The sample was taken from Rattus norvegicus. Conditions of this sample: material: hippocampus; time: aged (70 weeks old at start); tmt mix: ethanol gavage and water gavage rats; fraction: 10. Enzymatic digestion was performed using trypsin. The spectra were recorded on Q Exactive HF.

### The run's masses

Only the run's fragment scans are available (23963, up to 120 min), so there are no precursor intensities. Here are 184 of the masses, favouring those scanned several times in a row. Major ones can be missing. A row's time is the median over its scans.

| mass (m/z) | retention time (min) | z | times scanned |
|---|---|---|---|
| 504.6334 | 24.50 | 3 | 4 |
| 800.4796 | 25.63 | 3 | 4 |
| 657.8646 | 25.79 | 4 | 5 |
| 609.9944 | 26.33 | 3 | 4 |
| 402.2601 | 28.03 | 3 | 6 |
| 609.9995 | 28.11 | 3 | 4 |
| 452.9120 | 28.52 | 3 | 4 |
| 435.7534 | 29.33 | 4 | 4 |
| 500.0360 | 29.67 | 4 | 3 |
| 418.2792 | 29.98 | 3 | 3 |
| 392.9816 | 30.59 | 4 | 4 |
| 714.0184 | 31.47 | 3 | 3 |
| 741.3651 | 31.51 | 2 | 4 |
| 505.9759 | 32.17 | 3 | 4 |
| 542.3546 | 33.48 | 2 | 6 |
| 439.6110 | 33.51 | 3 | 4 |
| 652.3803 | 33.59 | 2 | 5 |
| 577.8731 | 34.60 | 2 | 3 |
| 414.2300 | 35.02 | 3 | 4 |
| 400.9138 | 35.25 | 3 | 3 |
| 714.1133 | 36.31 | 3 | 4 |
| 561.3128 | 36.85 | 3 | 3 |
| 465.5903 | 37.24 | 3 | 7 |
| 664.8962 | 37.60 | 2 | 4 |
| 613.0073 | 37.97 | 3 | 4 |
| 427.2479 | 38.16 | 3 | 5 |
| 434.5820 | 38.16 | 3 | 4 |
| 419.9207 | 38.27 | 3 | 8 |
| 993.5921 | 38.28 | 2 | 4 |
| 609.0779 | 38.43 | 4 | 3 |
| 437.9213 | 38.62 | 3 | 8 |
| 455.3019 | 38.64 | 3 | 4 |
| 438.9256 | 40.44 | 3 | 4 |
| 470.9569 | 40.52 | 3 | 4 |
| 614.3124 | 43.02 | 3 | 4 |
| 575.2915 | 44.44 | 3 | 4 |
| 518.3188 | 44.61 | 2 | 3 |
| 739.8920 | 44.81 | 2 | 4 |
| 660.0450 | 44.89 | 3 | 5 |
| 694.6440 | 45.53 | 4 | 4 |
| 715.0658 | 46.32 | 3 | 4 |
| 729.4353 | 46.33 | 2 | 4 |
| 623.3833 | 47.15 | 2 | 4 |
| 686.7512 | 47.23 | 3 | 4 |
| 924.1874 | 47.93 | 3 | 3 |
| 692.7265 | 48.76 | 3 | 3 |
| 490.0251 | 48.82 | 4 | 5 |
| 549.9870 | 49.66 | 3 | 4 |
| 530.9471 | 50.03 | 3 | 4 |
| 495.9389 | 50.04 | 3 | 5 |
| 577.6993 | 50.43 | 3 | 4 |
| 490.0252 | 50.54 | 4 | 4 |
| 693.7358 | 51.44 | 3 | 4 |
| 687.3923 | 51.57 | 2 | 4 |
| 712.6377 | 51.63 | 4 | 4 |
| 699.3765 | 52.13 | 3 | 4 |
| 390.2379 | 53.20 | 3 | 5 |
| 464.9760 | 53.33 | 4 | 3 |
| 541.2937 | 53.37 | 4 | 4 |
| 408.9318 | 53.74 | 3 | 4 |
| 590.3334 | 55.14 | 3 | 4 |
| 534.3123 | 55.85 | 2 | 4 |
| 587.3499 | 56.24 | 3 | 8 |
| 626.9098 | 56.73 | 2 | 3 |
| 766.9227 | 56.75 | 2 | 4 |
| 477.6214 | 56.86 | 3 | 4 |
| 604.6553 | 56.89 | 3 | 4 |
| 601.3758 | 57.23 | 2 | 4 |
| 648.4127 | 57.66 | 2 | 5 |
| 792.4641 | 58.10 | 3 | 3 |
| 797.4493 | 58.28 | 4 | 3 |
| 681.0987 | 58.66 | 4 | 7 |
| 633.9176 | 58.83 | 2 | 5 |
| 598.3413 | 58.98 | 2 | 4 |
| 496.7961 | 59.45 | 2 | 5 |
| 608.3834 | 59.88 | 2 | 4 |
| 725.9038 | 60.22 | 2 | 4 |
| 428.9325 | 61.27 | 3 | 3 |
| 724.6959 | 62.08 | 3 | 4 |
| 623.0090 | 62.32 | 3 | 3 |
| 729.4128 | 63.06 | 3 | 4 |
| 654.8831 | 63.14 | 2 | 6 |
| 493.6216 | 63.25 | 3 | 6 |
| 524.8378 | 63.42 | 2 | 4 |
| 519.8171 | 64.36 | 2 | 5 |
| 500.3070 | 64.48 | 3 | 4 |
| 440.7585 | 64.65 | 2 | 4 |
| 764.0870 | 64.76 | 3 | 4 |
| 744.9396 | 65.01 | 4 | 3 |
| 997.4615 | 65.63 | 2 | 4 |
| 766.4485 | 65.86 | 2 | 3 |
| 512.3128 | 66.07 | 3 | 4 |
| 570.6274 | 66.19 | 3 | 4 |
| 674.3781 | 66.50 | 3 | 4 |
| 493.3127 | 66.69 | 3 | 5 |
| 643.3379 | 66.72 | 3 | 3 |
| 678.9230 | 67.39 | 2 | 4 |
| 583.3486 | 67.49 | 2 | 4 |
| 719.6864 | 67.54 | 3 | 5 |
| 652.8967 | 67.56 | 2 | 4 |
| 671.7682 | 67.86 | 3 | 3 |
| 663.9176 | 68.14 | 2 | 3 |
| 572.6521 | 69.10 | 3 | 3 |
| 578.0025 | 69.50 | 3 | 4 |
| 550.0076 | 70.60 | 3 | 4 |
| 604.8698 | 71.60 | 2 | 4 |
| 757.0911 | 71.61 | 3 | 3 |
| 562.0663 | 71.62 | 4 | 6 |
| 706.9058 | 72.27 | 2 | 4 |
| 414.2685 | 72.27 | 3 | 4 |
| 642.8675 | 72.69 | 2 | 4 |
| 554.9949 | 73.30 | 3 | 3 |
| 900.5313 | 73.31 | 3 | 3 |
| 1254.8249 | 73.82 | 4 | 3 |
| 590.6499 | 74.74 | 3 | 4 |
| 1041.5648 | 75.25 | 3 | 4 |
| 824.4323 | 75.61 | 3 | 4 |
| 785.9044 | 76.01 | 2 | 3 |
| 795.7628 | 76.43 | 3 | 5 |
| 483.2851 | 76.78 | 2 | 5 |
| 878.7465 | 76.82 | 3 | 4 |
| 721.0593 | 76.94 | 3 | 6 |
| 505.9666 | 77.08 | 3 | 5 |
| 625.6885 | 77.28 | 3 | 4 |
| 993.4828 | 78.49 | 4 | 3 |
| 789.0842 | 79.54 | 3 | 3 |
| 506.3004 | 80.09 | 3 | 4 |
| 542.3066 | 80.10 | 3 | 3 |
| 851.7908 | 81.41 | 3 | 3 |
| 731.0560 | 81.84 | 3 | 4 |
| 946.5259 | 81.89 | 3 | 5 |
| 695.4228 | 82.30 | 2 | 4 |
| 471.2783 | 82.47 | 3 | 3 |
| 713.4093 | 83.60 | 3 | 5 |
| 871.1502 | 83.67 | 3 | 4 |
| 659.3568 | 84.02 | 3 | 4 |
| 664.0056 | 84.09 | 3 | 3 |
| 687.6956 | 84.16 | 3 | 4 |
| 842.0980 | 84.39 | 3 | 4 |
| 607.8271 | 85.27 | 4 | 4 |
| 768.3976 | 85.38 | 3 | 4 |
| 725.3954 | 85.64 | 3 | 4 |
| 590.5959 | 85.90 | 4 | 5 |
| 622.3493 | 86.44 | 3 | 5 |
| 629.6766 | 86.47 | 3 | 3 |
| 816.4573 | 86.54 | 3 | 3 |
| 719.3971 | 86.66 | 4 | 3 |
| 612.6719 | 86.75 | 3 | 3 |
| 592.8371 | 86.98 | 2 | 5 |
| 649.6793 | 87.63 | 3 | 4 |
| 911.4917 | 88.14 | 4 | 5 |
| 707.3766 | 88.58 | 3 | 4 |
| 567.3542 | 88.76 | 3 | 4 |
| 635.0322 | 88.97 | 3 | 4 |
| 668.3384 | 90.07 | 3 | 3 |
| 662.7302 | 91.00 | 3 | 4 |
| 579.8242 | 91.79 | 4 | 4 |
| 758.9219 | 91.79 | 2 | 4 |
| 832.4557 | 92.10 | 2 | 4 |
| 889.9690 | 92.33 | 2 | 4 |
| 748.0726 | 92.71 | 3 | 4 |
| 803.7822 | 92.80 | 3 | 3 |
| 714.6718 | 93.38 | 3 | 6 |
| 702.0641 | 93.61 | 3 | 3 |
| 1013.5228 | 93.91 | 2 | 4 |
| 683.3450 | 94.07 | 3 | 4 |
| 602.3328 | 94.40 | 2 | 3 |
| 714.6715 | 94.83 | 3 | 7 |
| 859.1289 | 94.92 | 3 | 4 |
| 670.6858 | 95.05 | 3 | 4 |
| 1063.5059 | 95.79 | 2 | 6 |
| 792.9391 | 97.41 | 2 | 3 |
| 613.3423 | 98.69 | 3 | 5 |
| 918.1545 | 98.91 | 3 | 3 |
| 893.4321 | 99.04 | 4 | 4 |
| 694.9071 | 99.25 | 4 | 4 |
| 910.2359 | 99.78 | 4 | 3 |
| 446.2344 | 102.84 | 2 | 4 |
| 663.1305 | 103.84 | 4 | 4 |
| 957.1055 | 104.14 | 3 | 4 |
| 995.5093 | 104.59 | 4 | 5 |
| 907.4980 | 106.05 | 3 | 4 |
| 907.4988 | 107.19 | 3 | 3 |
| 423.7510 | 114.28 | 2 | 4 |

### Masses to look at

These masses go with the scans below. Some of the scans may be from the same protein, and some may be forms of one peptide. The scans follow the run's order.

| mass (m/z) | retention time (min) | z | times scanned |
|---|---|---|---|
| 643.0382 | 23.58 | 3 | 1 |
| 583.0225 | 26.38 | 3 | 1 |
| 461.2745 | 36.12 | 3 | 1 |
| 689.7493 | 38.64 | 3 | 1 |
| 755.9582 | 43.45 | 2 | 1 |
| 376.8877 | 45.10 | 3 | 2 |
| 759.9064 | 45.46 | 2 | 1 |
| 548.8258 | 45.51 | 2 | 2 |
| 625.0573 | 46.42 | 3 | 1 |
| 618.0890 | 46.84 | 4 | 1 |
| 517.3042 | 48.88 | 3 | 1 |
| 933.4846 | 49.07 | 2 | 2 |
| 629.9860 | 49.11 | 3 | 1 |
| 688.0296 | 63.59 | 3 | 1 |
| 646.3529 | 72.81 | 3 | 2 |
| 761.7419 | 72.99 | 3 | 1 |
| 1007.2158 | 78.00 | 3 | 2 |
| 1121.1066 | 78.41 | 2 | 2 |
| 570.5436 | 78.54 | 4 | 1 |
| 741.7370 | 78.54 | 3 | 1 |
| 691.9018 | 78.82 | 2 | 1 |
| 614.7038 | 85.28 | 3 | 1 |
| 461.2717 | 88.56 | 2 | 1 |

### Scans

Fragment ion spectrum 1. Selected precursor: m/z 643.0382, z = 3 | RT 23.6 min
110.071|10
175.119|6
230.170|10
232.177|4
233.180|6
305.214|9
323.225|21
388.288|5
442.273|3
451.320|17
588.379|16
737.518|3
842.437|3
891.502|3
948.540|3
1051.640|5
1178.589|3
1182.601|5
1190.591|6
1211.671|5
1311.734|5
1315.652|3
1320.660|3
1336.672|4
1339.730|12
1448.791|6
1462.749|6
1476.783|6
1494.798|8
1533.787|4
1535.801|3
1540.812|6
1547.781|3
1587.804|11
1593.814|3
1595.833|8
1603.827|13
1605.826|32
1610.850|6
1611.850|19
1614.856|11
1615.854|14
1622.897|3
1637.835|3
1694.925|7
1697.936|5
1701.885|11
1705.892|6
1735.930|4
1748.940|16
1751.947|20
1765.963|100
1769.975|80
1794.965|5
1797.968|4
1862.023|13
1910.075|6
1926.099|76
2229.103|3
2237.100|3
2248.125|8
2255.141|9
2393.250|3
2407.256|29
Peaks accounted for: 451.320 -> y_1 +K(tmtpro); 588.379 -> y_2 +H; 1190.591 -> y_7; 737.518 -> b_1 +(tmtpro)-K(tmtpro); 1051.640 -> b_4 +ANE; 1211.671 -> b_5 +C(cam); 1339.730 -> b_6 +Q; 1476.783 -> b_7 +H; 1311.734 -> a_6; 1448.791 -> a_7; 110.071 -> H immonium; 305.214 -> cleaved tag
Peptide: (tmtpro)-K(tmtpro)ANEC(cam)QHK(tmtpro)
Estimated confidence: 0.90
From: Citron rho-interacting kinase (Cit, E9PSL7)

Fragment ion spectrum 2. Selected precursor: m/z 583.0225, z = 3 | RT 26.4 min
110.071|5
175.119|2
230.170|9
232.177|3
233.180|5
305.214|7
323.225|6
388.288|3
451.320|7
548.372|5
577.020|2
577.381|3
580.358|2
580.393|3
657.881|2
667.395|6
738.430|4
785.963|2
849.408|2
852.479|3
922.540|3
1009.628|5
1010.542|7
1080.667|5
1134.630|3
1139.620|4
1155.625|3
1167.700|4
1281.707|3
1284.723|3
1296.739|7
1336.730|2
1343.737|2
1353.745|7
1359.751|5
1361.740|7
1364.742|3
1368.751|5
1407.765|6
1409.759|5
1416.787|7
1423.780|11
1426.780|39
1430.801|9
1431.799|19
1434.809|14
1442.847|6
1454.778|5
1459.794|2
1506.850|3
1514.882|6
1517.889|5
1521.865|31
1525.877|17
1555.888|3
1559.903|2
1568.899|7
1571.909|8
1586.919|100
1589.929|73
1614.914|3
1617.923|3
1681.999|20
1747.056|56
Peaks accounted for: 451.320 -> y_1 +K(tmtpro); 580.358 -> y_2 +E; 667.395 -> y_3 +S; 738.430 -> y_4 +A; 852.479 -> y_5 +N; 1010.542 -> y_7 +GT; 1009.628 -> b_4; 1080.667 -> b_5 +A; 1167.700 -> b_6 +S; 1296.739 -> b_7 +E; 577.020 -> parent-H2O+++; 1747.056 -> parent; 305.214 -> cleaved tag
Peptide: (tmtpro)-K(tmtpro)GTNASEK(tmtpro)
Estimated confidence: 0.90
From: Cysteine sulfinic acid decarboxylase (Csad, Q64611)

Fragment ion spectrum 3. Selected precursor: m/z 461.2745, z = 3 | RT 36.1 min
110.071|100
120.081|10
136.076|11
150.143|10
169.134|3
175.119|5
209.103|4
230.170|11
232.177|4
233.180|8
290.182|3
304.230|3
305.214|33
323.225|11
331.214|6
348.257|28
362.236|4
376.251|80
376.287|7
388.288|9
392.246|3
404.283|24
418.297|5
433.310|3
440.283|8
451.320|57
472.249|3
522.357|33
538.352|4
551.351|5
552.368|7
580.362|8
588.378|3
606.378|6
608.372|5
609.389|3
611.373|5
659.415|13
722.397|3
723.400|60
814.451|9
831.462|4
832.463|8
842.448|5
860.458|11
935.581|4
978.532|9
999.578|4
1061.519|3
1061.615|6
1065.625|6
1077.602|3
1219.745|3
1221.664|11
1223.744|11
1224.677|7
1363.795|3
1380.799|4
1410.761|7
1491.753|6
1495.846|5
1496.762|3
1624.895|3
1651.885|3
Peaks accounted for: 451.320 -> y_1 +K(tmtpro); 522.357 -> y_2 +A; 659.415 -> y_3 +H; 831.462 -> y_5 +GN(deam); 978.532 -> y_6 +F; 404.283 -> b_1 +(tmtpro)-V; 551.351 -> b_2 +F; 608.372 -> b_3 +G; 723.400 -> b_4 +N(deam); 860.458 -> b_5 +H; 433.310 -> y_1-H2O; 842.448 -> b_5-H2O; 376.287 -> a_1; 832.463 -> a_5; 209.103 -> int. HA; 110.071 -> H immonium; 120.081 -> F immonium; 305.214 -> cleaved tag
Peptide: (tmtpro)-VFGN(deam)HAK(tmtpro)
Estimated confidence: 0.99
From: Protein FAM110B (Fam110b, Q5BJX5)

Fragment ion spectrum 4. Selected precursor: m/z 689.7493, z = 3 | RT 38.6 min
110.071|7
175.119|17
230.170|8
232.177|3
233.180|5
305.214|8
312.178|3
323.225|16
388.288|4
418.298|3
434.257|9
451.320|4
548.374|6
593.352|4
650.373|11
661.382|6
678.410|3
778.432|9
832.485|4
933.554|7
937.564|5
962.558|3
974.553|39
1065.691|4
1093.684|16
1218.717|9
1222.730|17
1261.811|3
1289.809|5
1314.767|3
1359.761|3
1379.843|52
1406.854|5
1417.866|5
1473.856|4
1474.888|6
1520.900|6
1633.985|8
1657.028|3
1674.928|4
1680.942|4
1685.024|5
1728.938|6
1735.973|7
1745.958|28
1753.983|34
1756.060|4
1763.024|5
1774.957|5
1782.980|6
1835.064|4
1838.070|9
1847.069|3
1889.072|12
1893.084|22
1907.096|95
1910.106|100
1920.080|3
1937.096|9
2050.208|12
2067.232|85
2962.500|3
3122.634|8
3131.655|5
Peaks accounted for: 175.119 -> y_1 +R; 312.178 -> y_2 +H; 593.352 -> y_5 +PLA; 650.373 -> y_6 +G; 778.432 -> y_7 +Q; 974.553 -> y_9 +PV; 1406.854 -> y_10 +K(tmtpro); 1520.900 -> y_11 +N; 1633.985 -> y_12 +L; 434.257 -> b_1 +(tmtpro)-E; 661.382 -> b_3 +LN; 1093.684 -> b_4 +K(tmtpro); 1289.809 -> b_6 +PV; 1417.866 -> b_7 +Q; 1474.888 -> b_8 +G; 1685.024 -> b_10 +PL; 1756.060 -> b_11 +A; 1065.691 -> a_4; 1261.811 -> a_6; 1657.028 -> a_10; 2067.232 -> parent; 110.071 -> H immonium; 305.214 -> cleaved tag
Peptide: (tmtpro)-ELNK(tmtpro)PVQGPLAHR
Estimated confidence: 0.99
From: von Willebrand factor A domain-containing protein 5A (Vwa5a, Q75WE7)

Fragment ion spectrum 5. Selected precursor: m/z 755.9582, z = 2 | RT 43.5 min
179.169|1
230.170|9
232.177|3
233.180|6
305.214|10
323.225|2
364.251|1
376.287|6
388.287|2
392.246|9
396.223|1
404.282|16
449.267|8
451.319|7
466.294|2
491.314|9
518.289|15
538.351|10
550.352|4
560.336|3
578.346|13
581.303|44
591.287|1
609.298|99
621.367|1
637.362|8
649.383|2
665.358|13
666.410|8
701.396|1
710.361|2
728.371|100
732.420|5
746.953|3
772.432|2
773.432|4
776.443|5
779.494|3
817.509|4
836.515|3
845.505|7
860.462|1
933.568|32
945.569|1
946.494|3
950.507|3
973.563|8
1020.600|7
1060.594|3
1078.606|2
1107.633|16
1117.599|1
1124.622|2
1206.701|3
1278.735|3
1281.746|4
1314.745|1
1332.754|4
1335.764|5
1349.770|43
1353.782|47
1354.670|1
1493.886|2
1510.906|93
Peaks accounted for: 451.319 -> y_1 +K(tmtpro); 538.351 -> y_2 +S; 666.410 -> y_3 +Q; 779.494 -> y_4 +L; 836.515 -> y_5 +G; 933.568 -> y_6 +P; 1020.600 -> y_7 +S; 1107.633 -> y_8 +S; 404.282 -> b_1 +(tmtpro)-V; 491.314 -> b_2 +S; 578.346 -> b_3 +S; 732.420 -> b_5 +PG; 845.505 -> b_6 +L; 973.563 -> b_7 +Q; 1060.594 -> b_8 +S; 649.383 -> y_3-NH3; 560.336 -> b_3-H2O; 376.287 -> a_1; 550.352 -> a_3; 817.509 -> a_6; 945.569 -> a_7; 746.953 -> parent-H2O++; 1510.906 -> parent; 396.223 -> int. PGLQ; 305.214 -> cleaved tag
Peptide: (tmtpro)-VSSPGLQSK(tmtpro)
Estimated confidence: 0.99
From: Citron rho-interacting kinase (Cit, E9PSL7)

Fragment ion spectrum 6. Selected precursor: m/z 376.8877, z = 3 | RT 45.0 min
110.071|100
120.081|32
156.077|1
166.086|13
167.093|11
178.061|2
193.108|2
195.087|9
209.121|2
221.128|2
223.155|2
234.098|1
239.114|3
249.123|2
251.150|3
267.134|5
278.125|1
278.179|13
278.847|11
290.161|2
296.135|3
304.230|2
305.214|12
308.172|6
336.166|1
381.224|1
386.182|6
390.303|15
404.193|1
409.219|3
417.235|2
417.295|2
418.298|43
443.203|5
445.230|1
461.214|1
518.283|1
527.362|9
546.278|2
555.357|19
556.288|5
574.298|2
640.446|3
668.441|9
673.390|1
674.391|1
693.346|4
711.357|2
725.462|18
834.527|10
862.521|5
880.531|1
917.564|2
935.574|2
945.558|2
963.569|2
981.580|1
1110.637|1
Peaks accounted for: 166.086 -> y_1 +F; 267.134 -> y_2 +T; 404.193 -> y_3 +H; 461.214 -> y_4 +G; 574.298 -> y_5 +L; 711.357 -> y_6 +H; 418.298 -> b_1 +(tmtpro)-L; 555.357 -> b_2 +H; 278.179 -> b_2++; 668.441 -> b_3 +L; 725.462 -> b_4 +G; 862.521 -> b_5 +H; 963.569 -> b_6 +T; 249.123 -> y_2-H2O; 386.182 -> y_3-H2O; 443.203 -> y_4-H2O; 556.288 -> y_5-H2O; 693.346 -> y_6-H2O; 945.558 -> b_6-H2O; 390.303 -> a_1; 527.362 -> a_2; 640.446 -> a_3; 834.527 -> a_5; 935.574 -> a_6; 167.093 -> int. GH-CO; 195.087 -> int. GH; 223.155 -> int. HL-CO; 239.114 -> int. HT; 251.150 -> int. HL; 278.125 -> int. GHT-H2O; 296.135 -> int. GHT; 308.172 -> int. HLG; 409.219 -> int. LGHT; 445.230 -> int. HLGH; 110.071 -> H immonium; 120.081 -> F immonium; 305.214 -> cleaved tag
Peptide: (tmtpro)-LHLGHTF
Estimated confidence: 0.99
From: Leucine--tRNA ligase, cytoplasmic (Lars1, Q5PPJ6)

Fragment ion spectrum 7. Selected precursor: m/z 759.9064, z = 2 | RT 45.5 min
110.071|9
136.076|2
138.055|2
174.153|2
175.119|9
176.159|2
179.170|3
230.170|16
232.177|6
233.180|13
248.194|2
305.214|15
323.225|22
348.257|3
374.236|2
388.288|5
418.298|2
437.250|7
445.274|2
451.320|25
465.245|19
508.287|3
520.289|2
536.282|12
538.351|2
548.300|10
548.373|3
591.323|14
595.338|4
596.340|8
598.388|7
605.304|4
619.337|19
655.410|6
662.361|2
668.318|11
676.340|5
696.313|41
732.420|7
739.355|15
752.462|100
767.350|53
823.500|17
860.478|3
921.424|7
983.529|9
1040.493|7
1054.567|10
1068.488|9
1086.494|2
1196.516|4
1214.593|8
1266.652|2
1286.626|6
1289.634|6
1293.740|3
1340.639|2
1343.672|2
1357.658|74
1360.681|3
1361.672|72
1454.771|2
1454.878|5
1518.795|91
Peaks accounted for: 451.320 -> y_1 +K(tmtpro); 598.388 -> y_2 +F; 655.410 -> y_3 +G; 752.462 -> y_4 +P; 823.500 -> y_5 +A; 983.529 -> y_6 +C(cam); 1054.567 -> y_7 +A; 465.245 -> b_1 +(tmtpro)-C(cam); 536.282 -> b_2 +A; 696.313 -> b_3 +C(cam); 767.350 -> b_4 +A; 921.424 -> b_6 +PG; 1068.488 -> b_7 +F; 437.250 -> a_1; 508.287 -> a_2; 668.318 -> a_3; 739.355 -> a_4; 1040.493 -> a_7; 1518.795 -> parent; 305.214 -> cleaved tag
Peptide: (tmtpro)-C(cam)AC(cam)APGFK(tmtpro)
Estimated confidence: 0.99
From: Multiple epidermal growth factor-like domains protein 10 (Megf10, F1MAP4)

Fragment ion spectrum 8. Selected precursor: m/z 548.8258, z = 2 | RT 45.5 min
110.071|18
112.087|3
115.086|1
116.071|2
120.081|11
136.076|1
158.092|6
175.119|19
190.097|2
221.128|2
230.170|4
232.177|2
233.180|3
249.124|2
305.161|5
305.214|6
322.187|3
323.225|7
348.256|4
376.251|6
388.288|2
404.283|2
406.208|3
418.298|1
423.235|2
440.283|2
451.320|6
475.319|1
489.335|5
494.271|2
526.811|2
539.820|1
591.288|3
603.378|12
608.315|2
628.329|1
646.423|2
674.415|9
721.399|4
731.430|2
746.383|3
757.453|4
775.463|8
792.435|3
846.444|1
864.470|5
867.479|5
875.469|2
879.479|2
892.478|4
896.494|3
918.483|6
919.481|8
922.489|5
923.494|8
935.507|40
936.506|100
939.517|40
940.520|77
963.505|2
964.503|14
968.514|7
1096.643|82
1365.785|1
Peaks accounted for: 175.119 -> y_1 +R; 322.187 -> y_2 +F; 423.235 -> y_3 +T; 494.271 -> y_4 +A; 608.315 -> y_5 +N; 721.399 -> y_6 +L; 376.251 -> b_1 +(tmtpro)-A; 489.335 -> b_2 +L; 603.378 -> b_3 +N; 674.415 -> b_4 +A; 775.463 -> b_5 +T; 158.092 -> y_1-NH3; 305.161 -> y_2-NH3; 406.208 -> y_3-NH3; 591.288 -> y_5-NH3; 757.453 -> b_5-H2O; 348.256 -> a_1; 646.423 -> a_4; 539.820 -> parent-H2O++; 1096.643 -> parent; 112.087 -> R-NH3 immonium; 120.081 -> F immonium; 305.214 -> cleaved tag
Peptide: (tmtpro)-ALNATFR
Estimated confidence: 0.99
From: Sorting nexin-4 (Snx4, A0A8I6AAD8)

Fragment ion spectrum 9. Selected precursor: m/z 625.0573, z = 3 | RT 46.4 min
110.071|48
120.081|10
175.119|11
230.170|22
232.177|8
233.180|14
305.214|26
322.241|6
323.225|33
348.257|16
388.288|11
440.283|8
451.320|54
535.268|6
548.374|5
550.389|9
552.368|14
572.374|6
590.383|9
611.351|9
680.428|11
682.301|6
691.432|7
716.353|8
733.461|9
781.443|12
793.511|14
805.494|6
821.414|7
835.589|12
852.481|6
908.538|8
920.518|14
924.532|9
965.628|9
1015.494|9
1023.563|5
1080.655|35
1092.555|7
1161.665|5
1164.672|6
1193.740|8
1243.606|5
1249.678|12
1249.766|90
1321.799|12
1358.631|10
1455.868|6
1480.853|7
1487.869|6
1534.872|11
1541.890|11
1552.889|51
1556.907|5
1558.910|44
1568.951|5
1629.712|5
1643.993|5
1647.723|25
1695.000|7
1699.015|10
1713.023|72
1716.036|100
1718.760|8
Peaks accounted for: 451.320 -> y_1 +K(tmtpro); 552.368 -> y_2 +T; 680.428 -> y_3 +Q; 793.511 -> y_4 +I; 908.538 -> y_5 +D; 1023.563 -> y_6 +D; 1455.868 -> y_7 +K(tmtpro); 965.628 -> b_3 +(tmtpro)-LK(tmtpro)D; 1080.655 -> b_4 +D; 1193.740 -> b_5 +I; 1321.799 -> b_6 +Q; 305.214 -> cleaved tag
Peptide: (tmtpro)-LK(tmtpro)DDIQTK(tmtpro)
Estimated confidence: 0.99
From: Citron rho-interacting kinase (Cit, E9PSL7)

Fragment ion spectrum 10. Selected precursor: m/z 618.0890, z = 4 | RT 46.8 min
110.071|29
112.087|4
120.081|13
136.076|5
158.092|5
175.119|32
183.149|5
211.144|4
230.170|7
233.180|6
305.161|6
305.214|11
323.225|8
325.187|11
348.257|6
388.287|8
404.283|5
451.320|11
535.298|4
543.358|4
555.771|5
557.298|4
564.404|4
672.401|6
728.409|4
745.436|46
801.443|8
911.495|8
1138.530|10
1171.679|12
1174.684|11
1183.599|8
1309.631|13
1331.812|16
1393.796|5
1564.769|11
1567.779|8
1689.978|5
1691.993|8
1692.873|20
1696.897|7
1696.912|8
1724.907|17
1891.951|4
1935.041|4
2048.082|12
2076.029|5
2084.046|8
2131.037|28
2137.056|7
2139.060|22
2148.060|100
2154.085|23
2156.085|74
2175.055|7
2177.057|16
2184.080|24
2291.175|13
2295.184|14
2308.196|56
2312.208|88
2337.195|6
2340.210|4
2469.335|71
Peaks accounted for: 175.119 -> y_1 +R; 535.298 -> y_4 +NVF; 745.436 -> y_6 +PL; 1331.812 -> y_9 +PGK(tmtpro); 404.283 -> b_1 +(tmtpro)-V; 1138.530 -> b_6; 1724.907 -> b_9 +PGK(tmtpro); 1935.041 -> b_11 +PL; 158.092 -> y_1-NH3; 305.161 -> y_2-NH3; 728.409 -> y_6-NH3; 1891.951 -> y_13-H2O; 543.358 -> b_2-NH3; 672.401 -> b_3-NH3; 801.443 -> b_4-NH3; 1696.912 -> a_9; 2469.335 -> parent; 325.187 -> int. PLN; 112.087 -> R-NH3 immonium; 120.081 -> F immonium; 305.214 -> cleaved tag
Peptide: (tmtpro)-VREEC(cam)C(cam)PGK(tmtpro)PLNVFR
Estimated confidence: 0.90
From: Leucine--tRNA ligase, cytoplasmic (Lars1, Q5PPJ6)

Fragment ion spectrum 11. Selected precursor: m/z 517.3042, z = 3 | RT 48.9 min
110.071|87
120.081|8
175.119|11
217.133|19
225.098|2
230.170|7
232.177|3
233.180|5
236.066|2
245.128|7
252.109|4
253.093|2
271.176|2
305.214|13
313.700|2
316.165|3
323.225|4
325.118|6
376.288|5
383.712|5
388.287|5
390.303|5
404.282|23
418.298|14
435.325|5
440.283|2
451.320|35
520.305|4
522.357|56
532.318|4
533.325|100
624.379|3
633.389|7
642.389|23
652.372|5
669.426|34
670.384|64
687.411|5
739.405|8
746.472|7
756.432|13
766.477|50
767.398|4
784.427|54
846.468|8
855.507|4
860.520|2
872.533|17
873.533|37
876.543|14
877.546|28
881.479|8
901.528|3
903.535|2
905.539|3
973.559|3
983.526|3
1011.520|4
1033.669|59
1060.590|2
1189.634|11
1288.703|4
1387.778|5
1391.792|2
Peaks accounted for: 451.320 -> y_1 +K(tmtpro); 522.357 -> y_2 +A; 669.426 -> y_3 +F; 766.477 -> y_4 +P; 418.298 -> b_1 +(tmtpro)-I; 533.325 -> b_2 +D; 670.384 -> b_3 +H; 784.427 -> b_4 +N; 881.479 -> b_5 +P; 652.372 -> b_3-H2O; 767.398 -> b_4-NH3; 383.712 -> b_4-H2O++; 1011.520 -> b_6-NH3; 390.303 -> a_1; 642.389 -> a_3; 756.432 -> a_4; 217.133 -> int. PF-CO; 225.098 -> int. DH-CO; 245.128 -> int. PF; 252.109 -> int. HN; 253.093 -> int. DH; 316.165 -> int. PFA; 110.071 -> H immonium; 120.081 -> F immonium; 305.214 -> cleaved tag
Peptide: (tmtpro)-IDHNPFAK(tmtpro)
Estimated confidence: 0.99
From: Eomesodermin (Eomes, D3ZY52)

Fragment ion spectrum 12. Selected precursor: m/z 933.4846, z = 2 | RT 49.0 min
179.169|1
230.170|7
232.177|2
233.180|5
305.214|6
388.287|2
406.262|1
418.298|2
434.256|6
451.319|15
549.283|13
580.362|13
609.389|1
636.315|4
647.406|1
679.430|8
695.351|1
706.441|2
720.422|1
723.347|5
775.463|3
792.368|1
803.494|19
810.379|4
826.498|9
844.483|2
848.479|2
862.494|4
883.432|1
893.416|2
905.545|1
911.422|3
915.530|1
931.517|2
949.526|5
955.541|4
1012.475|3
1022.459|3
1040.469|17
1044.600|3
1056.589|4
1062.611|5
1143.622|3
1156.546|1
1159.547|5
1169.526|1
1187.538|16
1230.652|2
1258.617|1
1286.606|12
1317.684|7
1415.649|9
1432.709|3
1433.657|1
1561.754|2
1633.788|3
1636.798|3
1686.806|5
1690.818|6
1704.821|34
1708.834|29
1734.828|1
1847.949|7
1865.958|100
Peaks accounted for: 451.319 -> y_1 +K(tmtpro); 580.362 -> y_2 +E; 679.430 -> y_3 +V; 826.498 -> y_4 +F; 955.541 -> y_5 +E; 1056.589 -> y_6 +T; 1143.622 -> y_7 +S; 1230.652 -> y_8 +S; 1317.684 -> y_9 +S; 1432.709 -> y_10 +D; 434.256 -> b_1 +(tmtpro)-E; 549.283 -> b_2 +D; 636.315 -> b_3 +S; 723.347 -> b_4 +S; 810.379 -> b_5 +S; 911.422 -> b_6 +T; 1040.469 -> b_7 +E; 1187.538 -> b_8 +F; 1286.606 -> b_9 +V; 1415.649 -> b_10 +E; 792.368 -> b_5-H2O; 893.416 -> b_6-H2O; 1022.459 -> b_7-H2O; 1169.526 -> b_8-H2O; 406.262 -> a_1; 695.351 -> a_4; 883.432 -> a_6; 1012.475 -> a_7; 1159.547 -> a_8; 1258.617 -> a_9; 1865.958 -> parent; 305.214 -> cleaved tag
Peptide: (tmtpro)-EDSSSTEFVEK(tmtpro)
Estimated confidence: 0.99
From: Sorting nexin-2 (Snx2, F7ENB2)

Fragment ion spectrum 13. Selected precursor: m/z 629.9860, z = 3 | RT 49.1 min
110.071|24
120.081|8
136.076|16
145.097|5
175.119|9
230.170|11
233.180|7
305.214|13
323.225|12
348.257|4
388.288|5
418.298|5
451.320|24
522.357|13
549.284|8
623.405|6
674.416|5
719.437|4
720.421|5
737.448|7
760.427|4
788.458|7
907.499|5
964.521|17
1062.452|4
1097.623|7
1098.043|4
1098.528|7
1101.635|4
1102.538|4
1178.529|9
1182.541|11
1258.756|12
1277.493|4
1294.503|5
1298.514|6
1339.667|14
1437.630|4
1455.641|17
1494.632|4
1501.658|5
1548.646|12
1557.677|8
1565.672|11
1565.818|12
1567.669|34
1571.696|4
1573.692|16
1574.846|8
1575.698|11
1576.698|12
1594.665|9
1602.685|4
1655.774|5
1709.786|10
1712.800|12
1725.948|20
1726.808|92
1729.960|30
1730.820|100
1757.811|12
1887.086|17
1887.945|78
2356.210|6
Peaks accounted for: nothing assigned
Peptide: no reliable match

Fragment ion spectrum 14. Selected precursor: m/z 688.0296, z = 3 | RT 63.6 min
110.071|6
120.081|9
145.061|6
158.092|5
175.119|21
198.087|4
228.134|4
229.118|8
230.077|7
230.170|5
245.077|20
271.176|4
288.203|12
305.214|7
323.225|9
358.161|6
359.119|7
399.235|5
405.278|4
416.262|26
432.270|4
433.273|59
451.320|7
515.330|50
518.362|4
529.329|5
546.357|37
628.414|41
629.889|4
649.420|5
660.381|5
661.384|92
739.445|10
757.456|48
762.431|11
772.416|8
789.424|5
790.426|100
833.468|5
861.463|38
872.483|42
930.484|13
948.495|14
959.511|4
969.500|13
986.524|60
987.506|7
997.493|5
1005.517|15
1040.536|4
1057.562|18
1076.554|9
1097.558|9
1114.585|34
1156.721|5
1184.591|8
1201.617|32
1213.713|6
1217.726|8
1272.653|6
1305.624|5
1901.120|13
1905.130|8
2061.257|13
Peaks accounted for: 175.119 -> y_1 +R; 288.203 -> y_2 +L; 416.262 -> y_3 +Q; 515.330 -> y_4 +V; 628.414 -> y_5 +I; 757.456 -> y_6 +E; 872.483 -> y_7 +D; 986.524 -> y_8 +N; 1057.562 -> y_9 +A; 1114.585 -> y_10 +G; 1201.617 -> y_11 +S; 1272.653 -> y_12 +A; 433.273 -> b_1 +(tmtpro)-Q; 546.357 -> b_2 +L; 661.384 -> b_3 +D; 790.426 -> b_4 +E; 861.463 -> b_5 +A; 948.495 -> b_6 +S; 1005.517 -> b_7 +G; 1076.554 -> b_8 +A; 1305.624 -> b_10 +ND; 158.092 -> y_1-NH3; 271.176 -> y_2-NH3; 399.235 -> y_3-NH3; 739.445 -> y_6-H2O; 969.500 -> y_8-NH3; 1040.536 -> y_9-NH3; 1097.558 -> y_10-NH3; 1184.591 -> y_11-NH3; 529.329 -> b_2-NH3; 772.416 -> b_4-H2O; 930.484 -> b_6-H2O; 987.506 -> b_7-H2O; 405.278 -> a_1; 518.362 -> a_2; 762.431 -> a_4; 833.468 -> a_5; 145.061 -> int. SG; 228.134 -> int. VQ; 229.118 -> int. LD; 230.077 -> int. ND; 245.077 -> int. DE; 358.161 -> int. LDE; 359.119 -> int. NDE; 305.214 -> cleaved tag
Peptide: (tmtpro)-QLDEASGANDEIVQLR
Estimated confidence: 0.99
From: Citron rho-interacting kinase (Cit, E9PSL7)

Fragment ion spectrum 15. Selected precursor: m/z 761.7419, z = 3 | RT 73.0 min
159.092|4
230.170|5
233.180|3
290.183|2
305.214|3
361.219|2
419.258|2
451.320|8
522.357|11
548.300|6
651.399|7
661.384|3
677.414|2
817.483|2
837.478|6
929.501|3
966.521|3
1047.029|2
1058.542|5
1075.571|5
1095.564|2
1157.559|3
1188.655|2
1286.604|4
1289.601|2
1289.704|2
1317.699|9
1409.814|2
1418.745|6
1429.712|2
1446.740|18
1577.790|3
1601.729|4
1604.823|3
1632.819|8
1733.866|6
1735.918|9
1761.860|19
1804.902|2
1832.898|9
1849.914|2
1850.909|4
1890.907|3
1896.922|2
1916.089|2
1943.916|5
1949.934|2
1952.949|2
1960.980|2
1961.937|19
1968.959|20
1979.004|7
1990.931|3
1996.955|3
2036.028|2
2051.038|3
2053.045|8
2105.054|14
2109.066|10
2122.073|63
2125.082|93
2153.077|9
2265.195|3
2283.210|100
Peaks accounted for: 451.320 -> y_1 +K(tmtpro); 522.357 -> y_2 +A; 651.399 -> y_3 +E; 837.478 -> y_4 +W; 966.521 -> y_5 +E; 1095.564 -> y_6 +E; 1735.918 -> y_11; 419.258 -> b_1 +(tmtpro)-N; 548.300 -> b_2 +E; 661.384 -> b_3 +I; 817.483 -> b_4 +R; 1075.571 -> b_6 +EE; 1188.655 -> b_7 +I; 1317.699 -> b_8 +E; 1446.740 -> b_9 +E; 1632.819 -> b_10 +W; 1761.860 -> b_11 +E; 1832.898 -> b_12 +A; 1604.823 -> y_10-H2O; 929.501 -> b_5-NH3; 1058.542 -> b_6-NH3; 1429.712 -> b_9-NH3; 1289.704 -> a_8; 1418.745 -> a_9; 1733.866 -> a_11; 1804.902 -> a_12; 2283.210 -> parent; 159.092 -> W immonium; 305.214 -> cleaved tag
Peptide: (tmtpro)-NEIREEIEEWEAK(tmtpro)
Estimated confidence: 0.99
From: Sorting nexin-2 (Snx2, F7ENB2)

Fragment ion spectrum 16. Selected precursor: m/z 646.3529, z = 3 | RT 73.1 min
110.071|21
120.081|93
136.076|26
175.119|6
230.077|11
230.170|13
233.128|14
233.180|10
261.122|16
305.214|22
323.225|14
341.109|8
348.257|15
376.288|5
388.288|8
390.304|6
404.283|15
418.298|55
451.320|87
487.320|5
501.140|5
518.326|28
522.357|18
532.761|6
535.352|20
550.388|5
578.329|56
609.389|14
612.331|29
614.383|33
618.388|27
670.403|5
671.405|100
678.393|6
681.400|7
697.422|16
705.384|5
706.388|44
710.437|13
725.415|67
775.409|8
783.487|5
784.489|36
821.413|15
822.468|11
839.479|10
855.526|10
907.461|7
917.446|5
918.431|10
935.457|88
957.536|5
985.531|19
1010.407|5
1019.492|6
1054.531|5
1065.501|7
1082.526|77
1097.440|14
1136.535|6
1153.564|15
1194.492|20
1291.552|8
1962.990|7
Peaks accounted for: 451.320 -> y_1 +K(tmtpro); 614.383 -> y_2 +Y; 671.405 -> y_3 +G; 784.489 -> y_4 +L; 855.526 -> y_5 +A; 418.298 -> b_1 +(tmtpro)-L; 578.329 -> b_2 +C(cam); 706.388 -> b_3 +Q; 821.413 -> b_4 +N(deam); 935.457 -> b_5 +N; 1082.526 -> b_6 +F; 1153.564 -> b_7 +A; 917.446 -> b_5-H2O; 918.431 -> b_5-NH3; 1065.501 -> b_6-NH3; 1136.535 -> b_7-NH3; 390.304 -> a_1; 678.393 -> a_3; 907.461 -> a_5; 1054.531 -> a_6; 230.077 -> int. N(deam)N; 120.081 -> F immonium; 136.076 -> Y immonium; 305.214 -> cleaved tag
Peptide: (tmtpro)-LC(cam)QN(deam)NFALGYK(tmtpro)
Estimated confidence: 0.95
From: Non-selective voltage-gated ion channel VDAC3 (Vdac3, Q9R1Z0)

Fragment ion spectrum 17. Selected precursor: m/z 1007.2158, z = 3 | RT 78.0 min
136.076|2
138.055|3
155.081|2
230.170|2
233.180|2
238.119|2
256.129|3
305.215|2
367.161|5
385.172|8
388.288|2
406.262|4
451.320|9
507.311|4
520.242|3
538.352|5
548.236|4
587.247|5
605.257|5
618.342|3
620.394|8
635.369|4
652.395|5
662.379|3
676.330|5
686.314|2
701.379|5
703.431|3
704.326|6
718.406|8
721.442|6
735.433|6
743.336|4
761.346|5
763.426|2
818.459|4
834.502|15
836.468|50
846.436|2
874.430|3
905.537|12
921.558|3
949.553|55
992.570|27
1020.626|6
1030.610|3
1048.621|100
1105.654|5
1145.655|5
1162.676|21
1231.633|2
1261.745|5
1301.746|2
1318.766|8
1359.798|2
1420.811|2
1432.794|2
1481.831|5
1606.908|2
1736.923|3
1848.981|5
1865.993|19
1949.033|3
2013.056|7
Peaks accounted for: nothing assigned
Peptide: unassigned

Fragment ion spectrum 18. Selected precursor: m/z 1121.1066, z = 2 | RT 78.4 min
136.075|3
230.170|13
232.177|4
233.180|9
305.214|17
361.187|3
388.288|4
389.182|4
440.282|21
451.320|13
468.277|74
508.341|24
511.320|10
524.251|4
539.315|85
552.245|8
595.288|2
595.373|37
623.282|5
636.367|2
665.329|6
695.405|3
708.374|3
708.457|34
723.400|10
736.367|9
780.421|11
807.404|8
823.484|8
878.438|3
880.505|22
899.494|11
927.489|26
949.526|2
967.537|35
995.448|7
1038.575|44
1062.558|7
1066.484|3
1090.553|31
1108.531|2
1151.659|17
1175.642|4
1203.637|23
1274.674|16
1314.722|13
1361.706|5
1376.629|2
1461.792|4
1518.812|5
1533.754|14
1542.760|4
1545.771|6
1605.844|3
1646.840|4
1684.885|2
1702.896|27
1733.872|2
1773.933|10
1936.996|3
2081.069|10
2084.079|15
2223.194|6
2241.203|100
Peaks accounted for: 451.320 -> y_1 +K(tmtpro); 508.341 -> y_2 +G; 595.373 -> y_3 +S; 708.457 -> y_4 +I; 823.484 -> y_5 +D; 880.505 -> y_6 +G; 967.537 -> y_7 +S; 1038.575 -> y_8 +A; 1151.659 -> y_9 +I; 1314.722 -> y_10 +Y; 1461.792 -> y_11 +F; 1518.812 -> y_12 +G; 1605.844 -> y_13 +S; 1702.896 -> y_14 +P; 1773.933 -> y_15 +A; 468.277 -> b_1 +(tmtpro)-Y; 539.315 -> b_2 +A; 636.367 -> b_3 +P; 723.400 -> b_4 +S; 780.421 -> b_5 +G; 927.489 -> b_6 +F; 1090.553 -> b_7 +Y; 1203.637 -> b_8 +I; 1274.674 -> b_9 +A; 1361.706 -> b_10 +S; 1533.754 -> b_12 +GD; 1646.840 -> b_13 +I; 1733.872 -> b_14 +S; 949.526 -> y_7-H2O; 1684.885 -> y_14-H2O; 440.282 -> a_1; 511.320 -> a_2; 695.405 -> a_4; 899.494 -> a_6; 1062.558 -> a_7; 1175.642 -> a_8; 2241.203 -> parent; 389.182 -> int. PSGF; 552.245 -> int. PSGFY; 665.329 -> int. PSGFYI; 136.075 -> Y immonium; 305.214 -> cleaved tag
Peptide: (tmtpro)-YAPSGFYIASGDISGK(tmtpro)
Estimated confidence: 0.99
From: WD repeat-containing protein 1 (Wdr1, Q5RKI0)

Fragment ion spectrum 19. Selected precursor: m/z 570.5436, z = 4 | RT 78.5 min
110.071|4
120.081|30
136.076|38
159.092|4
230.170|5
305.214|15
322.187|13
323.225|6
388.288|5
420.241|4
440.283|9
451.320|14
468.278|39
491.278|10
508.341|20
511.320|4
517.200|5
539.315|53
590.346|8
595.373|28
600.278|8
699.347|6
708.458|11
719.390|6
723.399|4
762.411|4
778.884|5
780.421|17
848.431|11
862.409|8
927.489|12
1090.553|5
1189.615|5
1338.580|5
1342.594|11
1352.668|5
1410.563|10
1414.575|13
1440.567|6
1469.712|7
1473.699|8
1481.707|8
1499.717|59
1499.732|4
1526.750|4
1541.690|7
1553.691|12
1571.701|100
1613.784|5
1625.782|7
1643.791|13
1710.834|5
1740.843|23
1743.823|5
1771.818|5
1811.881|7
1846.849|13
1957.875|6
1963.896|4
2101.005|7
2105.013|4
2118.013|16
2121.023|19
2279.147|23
Relative to scan 18, the neutral mass is about 37.95 Da heavier. Recurring here: that scan's b_4, b_5, b_6, b_7, y_1, y_2, y_3 and y_4. Moved by the same mass: scan 18's b_12 to 1571.701, b_14 to 1771.818, y_9 to 1189.615, y_10 to 1352.668, y_11 to 1499.732.
Peaks accounted for: 451.320 -> y_1 +K(tmtpro); 508.341 -> y_2 +G; 595.373 -> y_3 +S; 708.458 -> y_4 +I; 1189.615 -> y_9; 1352.668 -> y_10 +Y; 1499.732 -> y_11 +F; 778.884 -> y_12++ +G; 1643.791 -> y_13 +S; 1740.843 -> y_14 +P; 1811.881 -> y_15 +A; 468.278 -> b_1 +(tmtpro)-Y; 539.315 -> b_2 +A; 723.399 -> b_4 +PS; 780.421 -> b_5 +G; 927.489 -> b_6 +F; 1090.553 -> b_7 +Y; 1571.701 -> b_12; 1771.818 -> b_14 +IS; 1625.782 -> y_13-H2O; 862.409 -> y_14-NH3++; 762.411 -> b_5-H2O; 1553.691 -> b_12-H2O; 440.283 -> a_1; 511.320 -> a_2; 1743.823 -> a_14; 2279.147 -> parent; 120.081 -> F immonium; 136.076 -> Y immonium; 305.214 -> cleaved tag
Peptide: (tmtpro)-YAPSGFYIASGDISGK(tmtpro) plus a calcium ion in place of two protons (+37.947 Da), site not determined
Estimated confidence: 0.90
From: WD repeat-containing protein 1 (Wdr1, Q5RKI0)

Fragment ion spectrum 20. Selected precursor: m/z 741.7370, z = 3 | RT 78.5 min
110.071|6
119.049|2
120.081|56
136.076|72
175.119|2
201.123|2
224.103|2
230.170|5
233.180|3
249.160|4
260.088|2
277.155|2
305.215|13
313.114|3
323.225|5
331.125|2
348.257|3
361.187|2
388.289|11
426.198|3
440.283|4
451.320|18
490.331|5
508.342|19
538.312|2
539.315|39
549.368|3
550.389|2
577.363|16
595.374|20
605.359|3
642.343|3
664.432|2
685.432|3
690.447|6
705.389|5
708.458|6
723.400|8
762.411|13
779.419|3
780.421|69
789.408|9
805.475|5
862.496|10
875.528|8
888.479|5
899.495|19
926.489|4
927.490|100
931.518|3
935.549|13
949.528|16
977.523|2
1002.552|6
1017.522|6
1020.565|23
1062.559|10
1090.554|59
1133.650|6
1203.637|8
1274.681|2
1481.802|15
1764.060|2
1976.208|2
Against scan 18, the neutral mass is about 18.01 Da lighter. Shared peaks include scan 18's b_6, b_7, b_8, b_9, y_1, y_2, y_3 and y_4. Shifted by that mass: scan 18's y_5 to 805.475, y_6 to 862.496, y_7 to 949.528, y_8 to 1020.565, y_9 to 1133.650.
Peaks accounted for: 451.320 -> y_1 +K(tmtpro); 508.342 -> y_2 +G; 595.374 -> y_3 +S; 708.458 -> y_4 +I; 805.475 -> y_5 +D(-h2o); 862.496 -> y_6 +G; 949.528 -> y_7 +S; 1020.565 -> y_8 +A; 1133.650 -> y_9 +I; 539.315 -> b_2 +(tmtpro)-YA; 723.400 -> b_4 +PS; 780.421 -> b_5 +G; 927.490 -> b_6 +F; 1090.554 -> b_7 +Y; 1203.637 -> b_8 +I; 1274.681 -> b_9 +A; 490.331 -> y_2-H2O; 577.363 -> y_3-H2O; 690.447 -> y_4-H2O; 931.518 -> y_7-H2O; 1002.552 -> y_8-H2O; 705.389 -> b_4-H2O; 762.411 -> b_5-H2O; 440.283 -> a_1; 899.495 -> a_6; 1062.559 -> a_7; 201.123 -> int. IS; 249.160 -> int. YI-CO; 277.155 -> int. YI; 313.114 -> int. ASGD(-h2o); 120.081 -> F immonium; 136.076 -> Y immonium; 305.215 -> cleaved tag
Peptide: (tmtpro)-YAPSGFYIASGD(-h2o)ISGK(tmtpro)
Estimated confidence: 0.85
Alternatives: something unlisted (0.15)
From: WD repeat-containing protein 1 (Wdr1, Q5RKI0)

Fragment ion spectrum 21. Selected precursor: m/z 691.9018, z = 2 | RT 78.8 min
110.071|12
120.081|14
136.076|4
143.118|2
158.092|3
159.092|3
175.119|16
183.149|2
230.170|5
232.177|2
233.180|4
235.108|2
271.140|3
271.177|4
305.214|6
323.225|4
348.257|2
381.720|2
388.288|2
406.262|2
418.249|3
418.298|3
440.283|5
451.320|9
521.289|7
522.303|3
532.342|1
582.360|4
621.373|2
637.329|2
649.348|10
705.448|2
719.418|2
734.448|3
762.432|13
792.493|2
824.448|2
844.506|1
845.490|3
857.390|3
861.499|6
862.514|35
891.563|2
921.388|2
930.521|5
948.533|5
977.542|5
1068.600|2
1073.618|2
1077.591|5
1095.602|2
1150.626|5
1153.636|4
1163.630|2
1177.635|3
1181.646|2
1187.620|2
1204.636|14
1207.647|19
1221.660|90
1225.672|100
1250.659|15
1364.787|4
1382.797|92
Peaks accounted for: 175.119 -> y_1 +R; 522.303 -> y_4 +SFL; 621.373 -> y_5 +V; 862.514 -> y_7 +QL; 977.542 -> y_8 +D; 406.262 -> b_1 +(tmtpro)-T; 521.289 -> b_2 +D; 649.348 -> b_3 +Q; 762.432 -> b_4 +L; 861.499 -> b_5 +V; 948.533 -> b_6 +S; 1095.602 -> b_7 +F; 158.092 -> y_1-NH3; 271.177 -> y_2-NH3; 418.249 -> y_3-NH3; 844.506 -> y_7-H2O; 845.490 -> y_7-NH3; 930.521 -> b_6-H2O; 1077.591 -> b_7-H2O; 1382.797 -> parent; 120.081 -> F immonium; 305.214 -> cleaved tag
Peptide: (tmtpro)-TDQLVSFLR
Estimated confidence: 0.99
From: Protein phosphatase 6, regulatory subunit 1 (Ppp6r1, A0ABK0LTU6)

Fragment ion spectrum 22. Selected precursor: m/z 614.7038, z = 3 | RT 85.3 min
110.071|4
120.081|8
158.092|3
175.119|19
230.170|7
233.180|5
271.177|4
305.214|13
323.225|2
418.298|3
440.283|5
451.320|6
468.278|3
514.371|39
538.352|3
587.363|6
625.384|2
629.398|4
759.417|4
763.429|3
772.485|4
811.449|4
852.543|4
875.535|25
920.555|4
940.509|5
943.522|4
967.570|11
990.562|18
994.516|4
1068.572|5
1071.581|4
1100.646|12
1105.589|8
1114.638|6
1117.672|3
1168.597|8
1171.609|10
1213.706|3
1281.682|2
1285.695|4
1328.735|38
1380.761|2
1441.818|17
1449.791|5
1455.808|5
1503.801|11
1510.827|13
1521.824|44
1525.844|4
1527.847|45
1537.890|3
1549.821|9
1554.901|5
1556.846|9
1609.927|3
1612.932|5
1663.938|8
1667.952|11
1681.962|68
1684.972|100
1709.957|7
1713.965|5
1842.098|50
Peaks accounted for: 175.119 -> y_1 +R; 514.371 -> y_4 +LLL; 629.398 -> y_5 +D; 875.535 -> y_7 +FV; 990.562 -> y_8 +D; 1105.589 -> y_9 +D; 852.543 -> b_2 +(tmtpro)-K(tmtpro)D; 967.570 -> b_3 +D; 1114.638 -> b_4 +F; 1213.706 -> b_5 +V; 1328.735 -> b_6 +D; 1441.818 -> b_7 +L; 1554.901 -> b_8 +L; 158.092 -> y_1-NH3; 271.177 -> y_2-NH3; 1842.098 -> parent; 120.081 -> F immonium; 305.214 -> cleaved tag
Peptide: (tmtpro)-K(tmtpro)DDFVDLLLR
Estimated confidence: 0.99
From: Protein phosphatase 6, regulatory subunit 1 (Ppp6r1, A0ABK0LTU6)

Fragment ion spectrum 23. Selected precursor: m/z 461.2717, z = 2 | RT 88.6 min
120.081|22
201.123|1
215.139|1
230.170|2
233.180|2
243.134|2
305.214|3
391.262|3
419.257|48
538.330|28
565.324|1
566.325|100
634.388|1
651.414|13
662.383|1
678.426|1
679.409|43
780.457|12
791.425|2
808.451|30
Peaks accounted for: nothing assigned
Peptide: unassigned

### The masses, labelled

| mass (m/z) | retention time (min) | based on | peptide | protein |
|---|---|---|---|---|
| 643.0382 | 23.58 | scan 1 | (tmtpro)-K(tmtpro)ANEC(cam)QHK(tmtpro) | Cit |
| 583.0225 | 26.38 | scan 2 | (tmtpro)-K(tmtpro)GTNASEK(tmtpro) | Csad |
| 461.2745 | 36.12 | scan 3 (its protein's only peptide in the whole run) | (tmtpro)-VFGN(deam)HAK(tmtpro) | Fam110b (rests on one peptide) |
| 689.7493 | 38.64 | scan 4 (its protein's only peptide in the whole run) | (tmtpro)-ELNK(tmtpro)PVQGPLAHR | Vwa5a (rests on one peptide) |
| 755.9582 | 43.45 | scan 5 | (tmtpro)-VSSPGLQSK(tmtpro) | Cit |
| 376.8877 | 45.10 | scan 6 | (tmtpro)-LHLGHTF | Lars1 |
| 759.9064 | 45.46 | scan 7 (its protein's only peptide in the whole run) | (tmtpro)-C(cam)AC(cam)APGFK(tmtpro) | Megf10 (rests on one peptide) |
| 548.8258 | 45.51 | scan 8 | (tmtpro)-ALNATFR | Snx4 |
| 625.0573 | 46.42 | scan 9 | (tmtpro)-LK(tmtpro)DDIQTK(tmtpro) | Cit |
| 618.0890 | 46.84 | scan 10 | (tmtpro)-VREEC(cam)C(cam)PGK(tmtpro)PLNVFR | Lars1 |
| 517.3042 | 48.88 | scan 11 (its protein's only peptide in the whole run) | (tmtpro)-IDHNPFAK(tmtpro) | Eomes (rests on one peptide) |
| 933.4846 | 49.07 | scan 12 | (tmtpro)-EDSSSTEFVEK(tmtpro) | Snx2 |
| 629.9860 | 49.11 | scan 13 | unassigned | - |
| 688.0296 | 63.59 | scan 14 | (tmtpro)-QLDEASGANDEIVQLR | Cit |
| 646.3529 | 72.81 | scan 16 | (tmtpro)-LC(cam)QN(deam)NFALGYK(tmtpro) | Vdac3 |
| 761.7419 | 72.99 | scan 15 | (tmtpro)-NEIREEIEEWEAK(tmtpro) | Snx2 |
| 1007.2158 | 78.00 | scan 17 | unassigned | - |
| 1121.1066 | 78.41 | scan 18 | (tmtpro)-YAPSGFYIASGDISGK(tmtpro) | Wdr1 |
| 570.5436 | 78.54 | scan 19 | (tmtpro)-YAPSGFYIASGDISGK(tmtpro) + a calcium ion in place of two protons (+37.947 Da) (site open) | Wdr1 |
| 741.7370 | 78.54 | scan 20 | (tmtpro)-YAPSGFYIASGD(-h2o)ISGK(tmtpro) | Wdr1 |
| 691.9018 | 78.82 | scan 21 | (tmtpro)-TDQLVSFLR | Ppp6r1 |
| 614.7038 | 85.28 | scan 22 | (tmtpro)-K(tmtpro)DDFVDLLLR | Ppp6r1 |
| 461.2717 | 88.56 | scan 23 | unassigned | - |

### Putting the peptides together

- Scans 1, 5, 9 and 14: 4 peptides of Citron rho-interacting kinase (Cit, E9PSL7). These scans cover residues 601-608, 716-723, 1014-1029 and 1456-1464 of its 2055 residues.
- Scans 6 and 10: 2 peptides of Leucine--tRNA ligase, cytoplasmic (Lars1, Q5PPJ6). These scans cover residues 61-67 and 1050-1064 of its 1178 residues.
- Scans 12 and 15: 2 peptides of Sorting nexin-2 (Snx2, F7ENB2). These scans cover residues 224-234 and 448-460 of its 523 residues.
- Scans 21 and 22: 2 peptides of Protein phosphatase 6, regulatory subunit 1 (Ppp6r1, A0ABK0LTU6). These scans cover residues 163-171 and 173-182 of its 886 residues.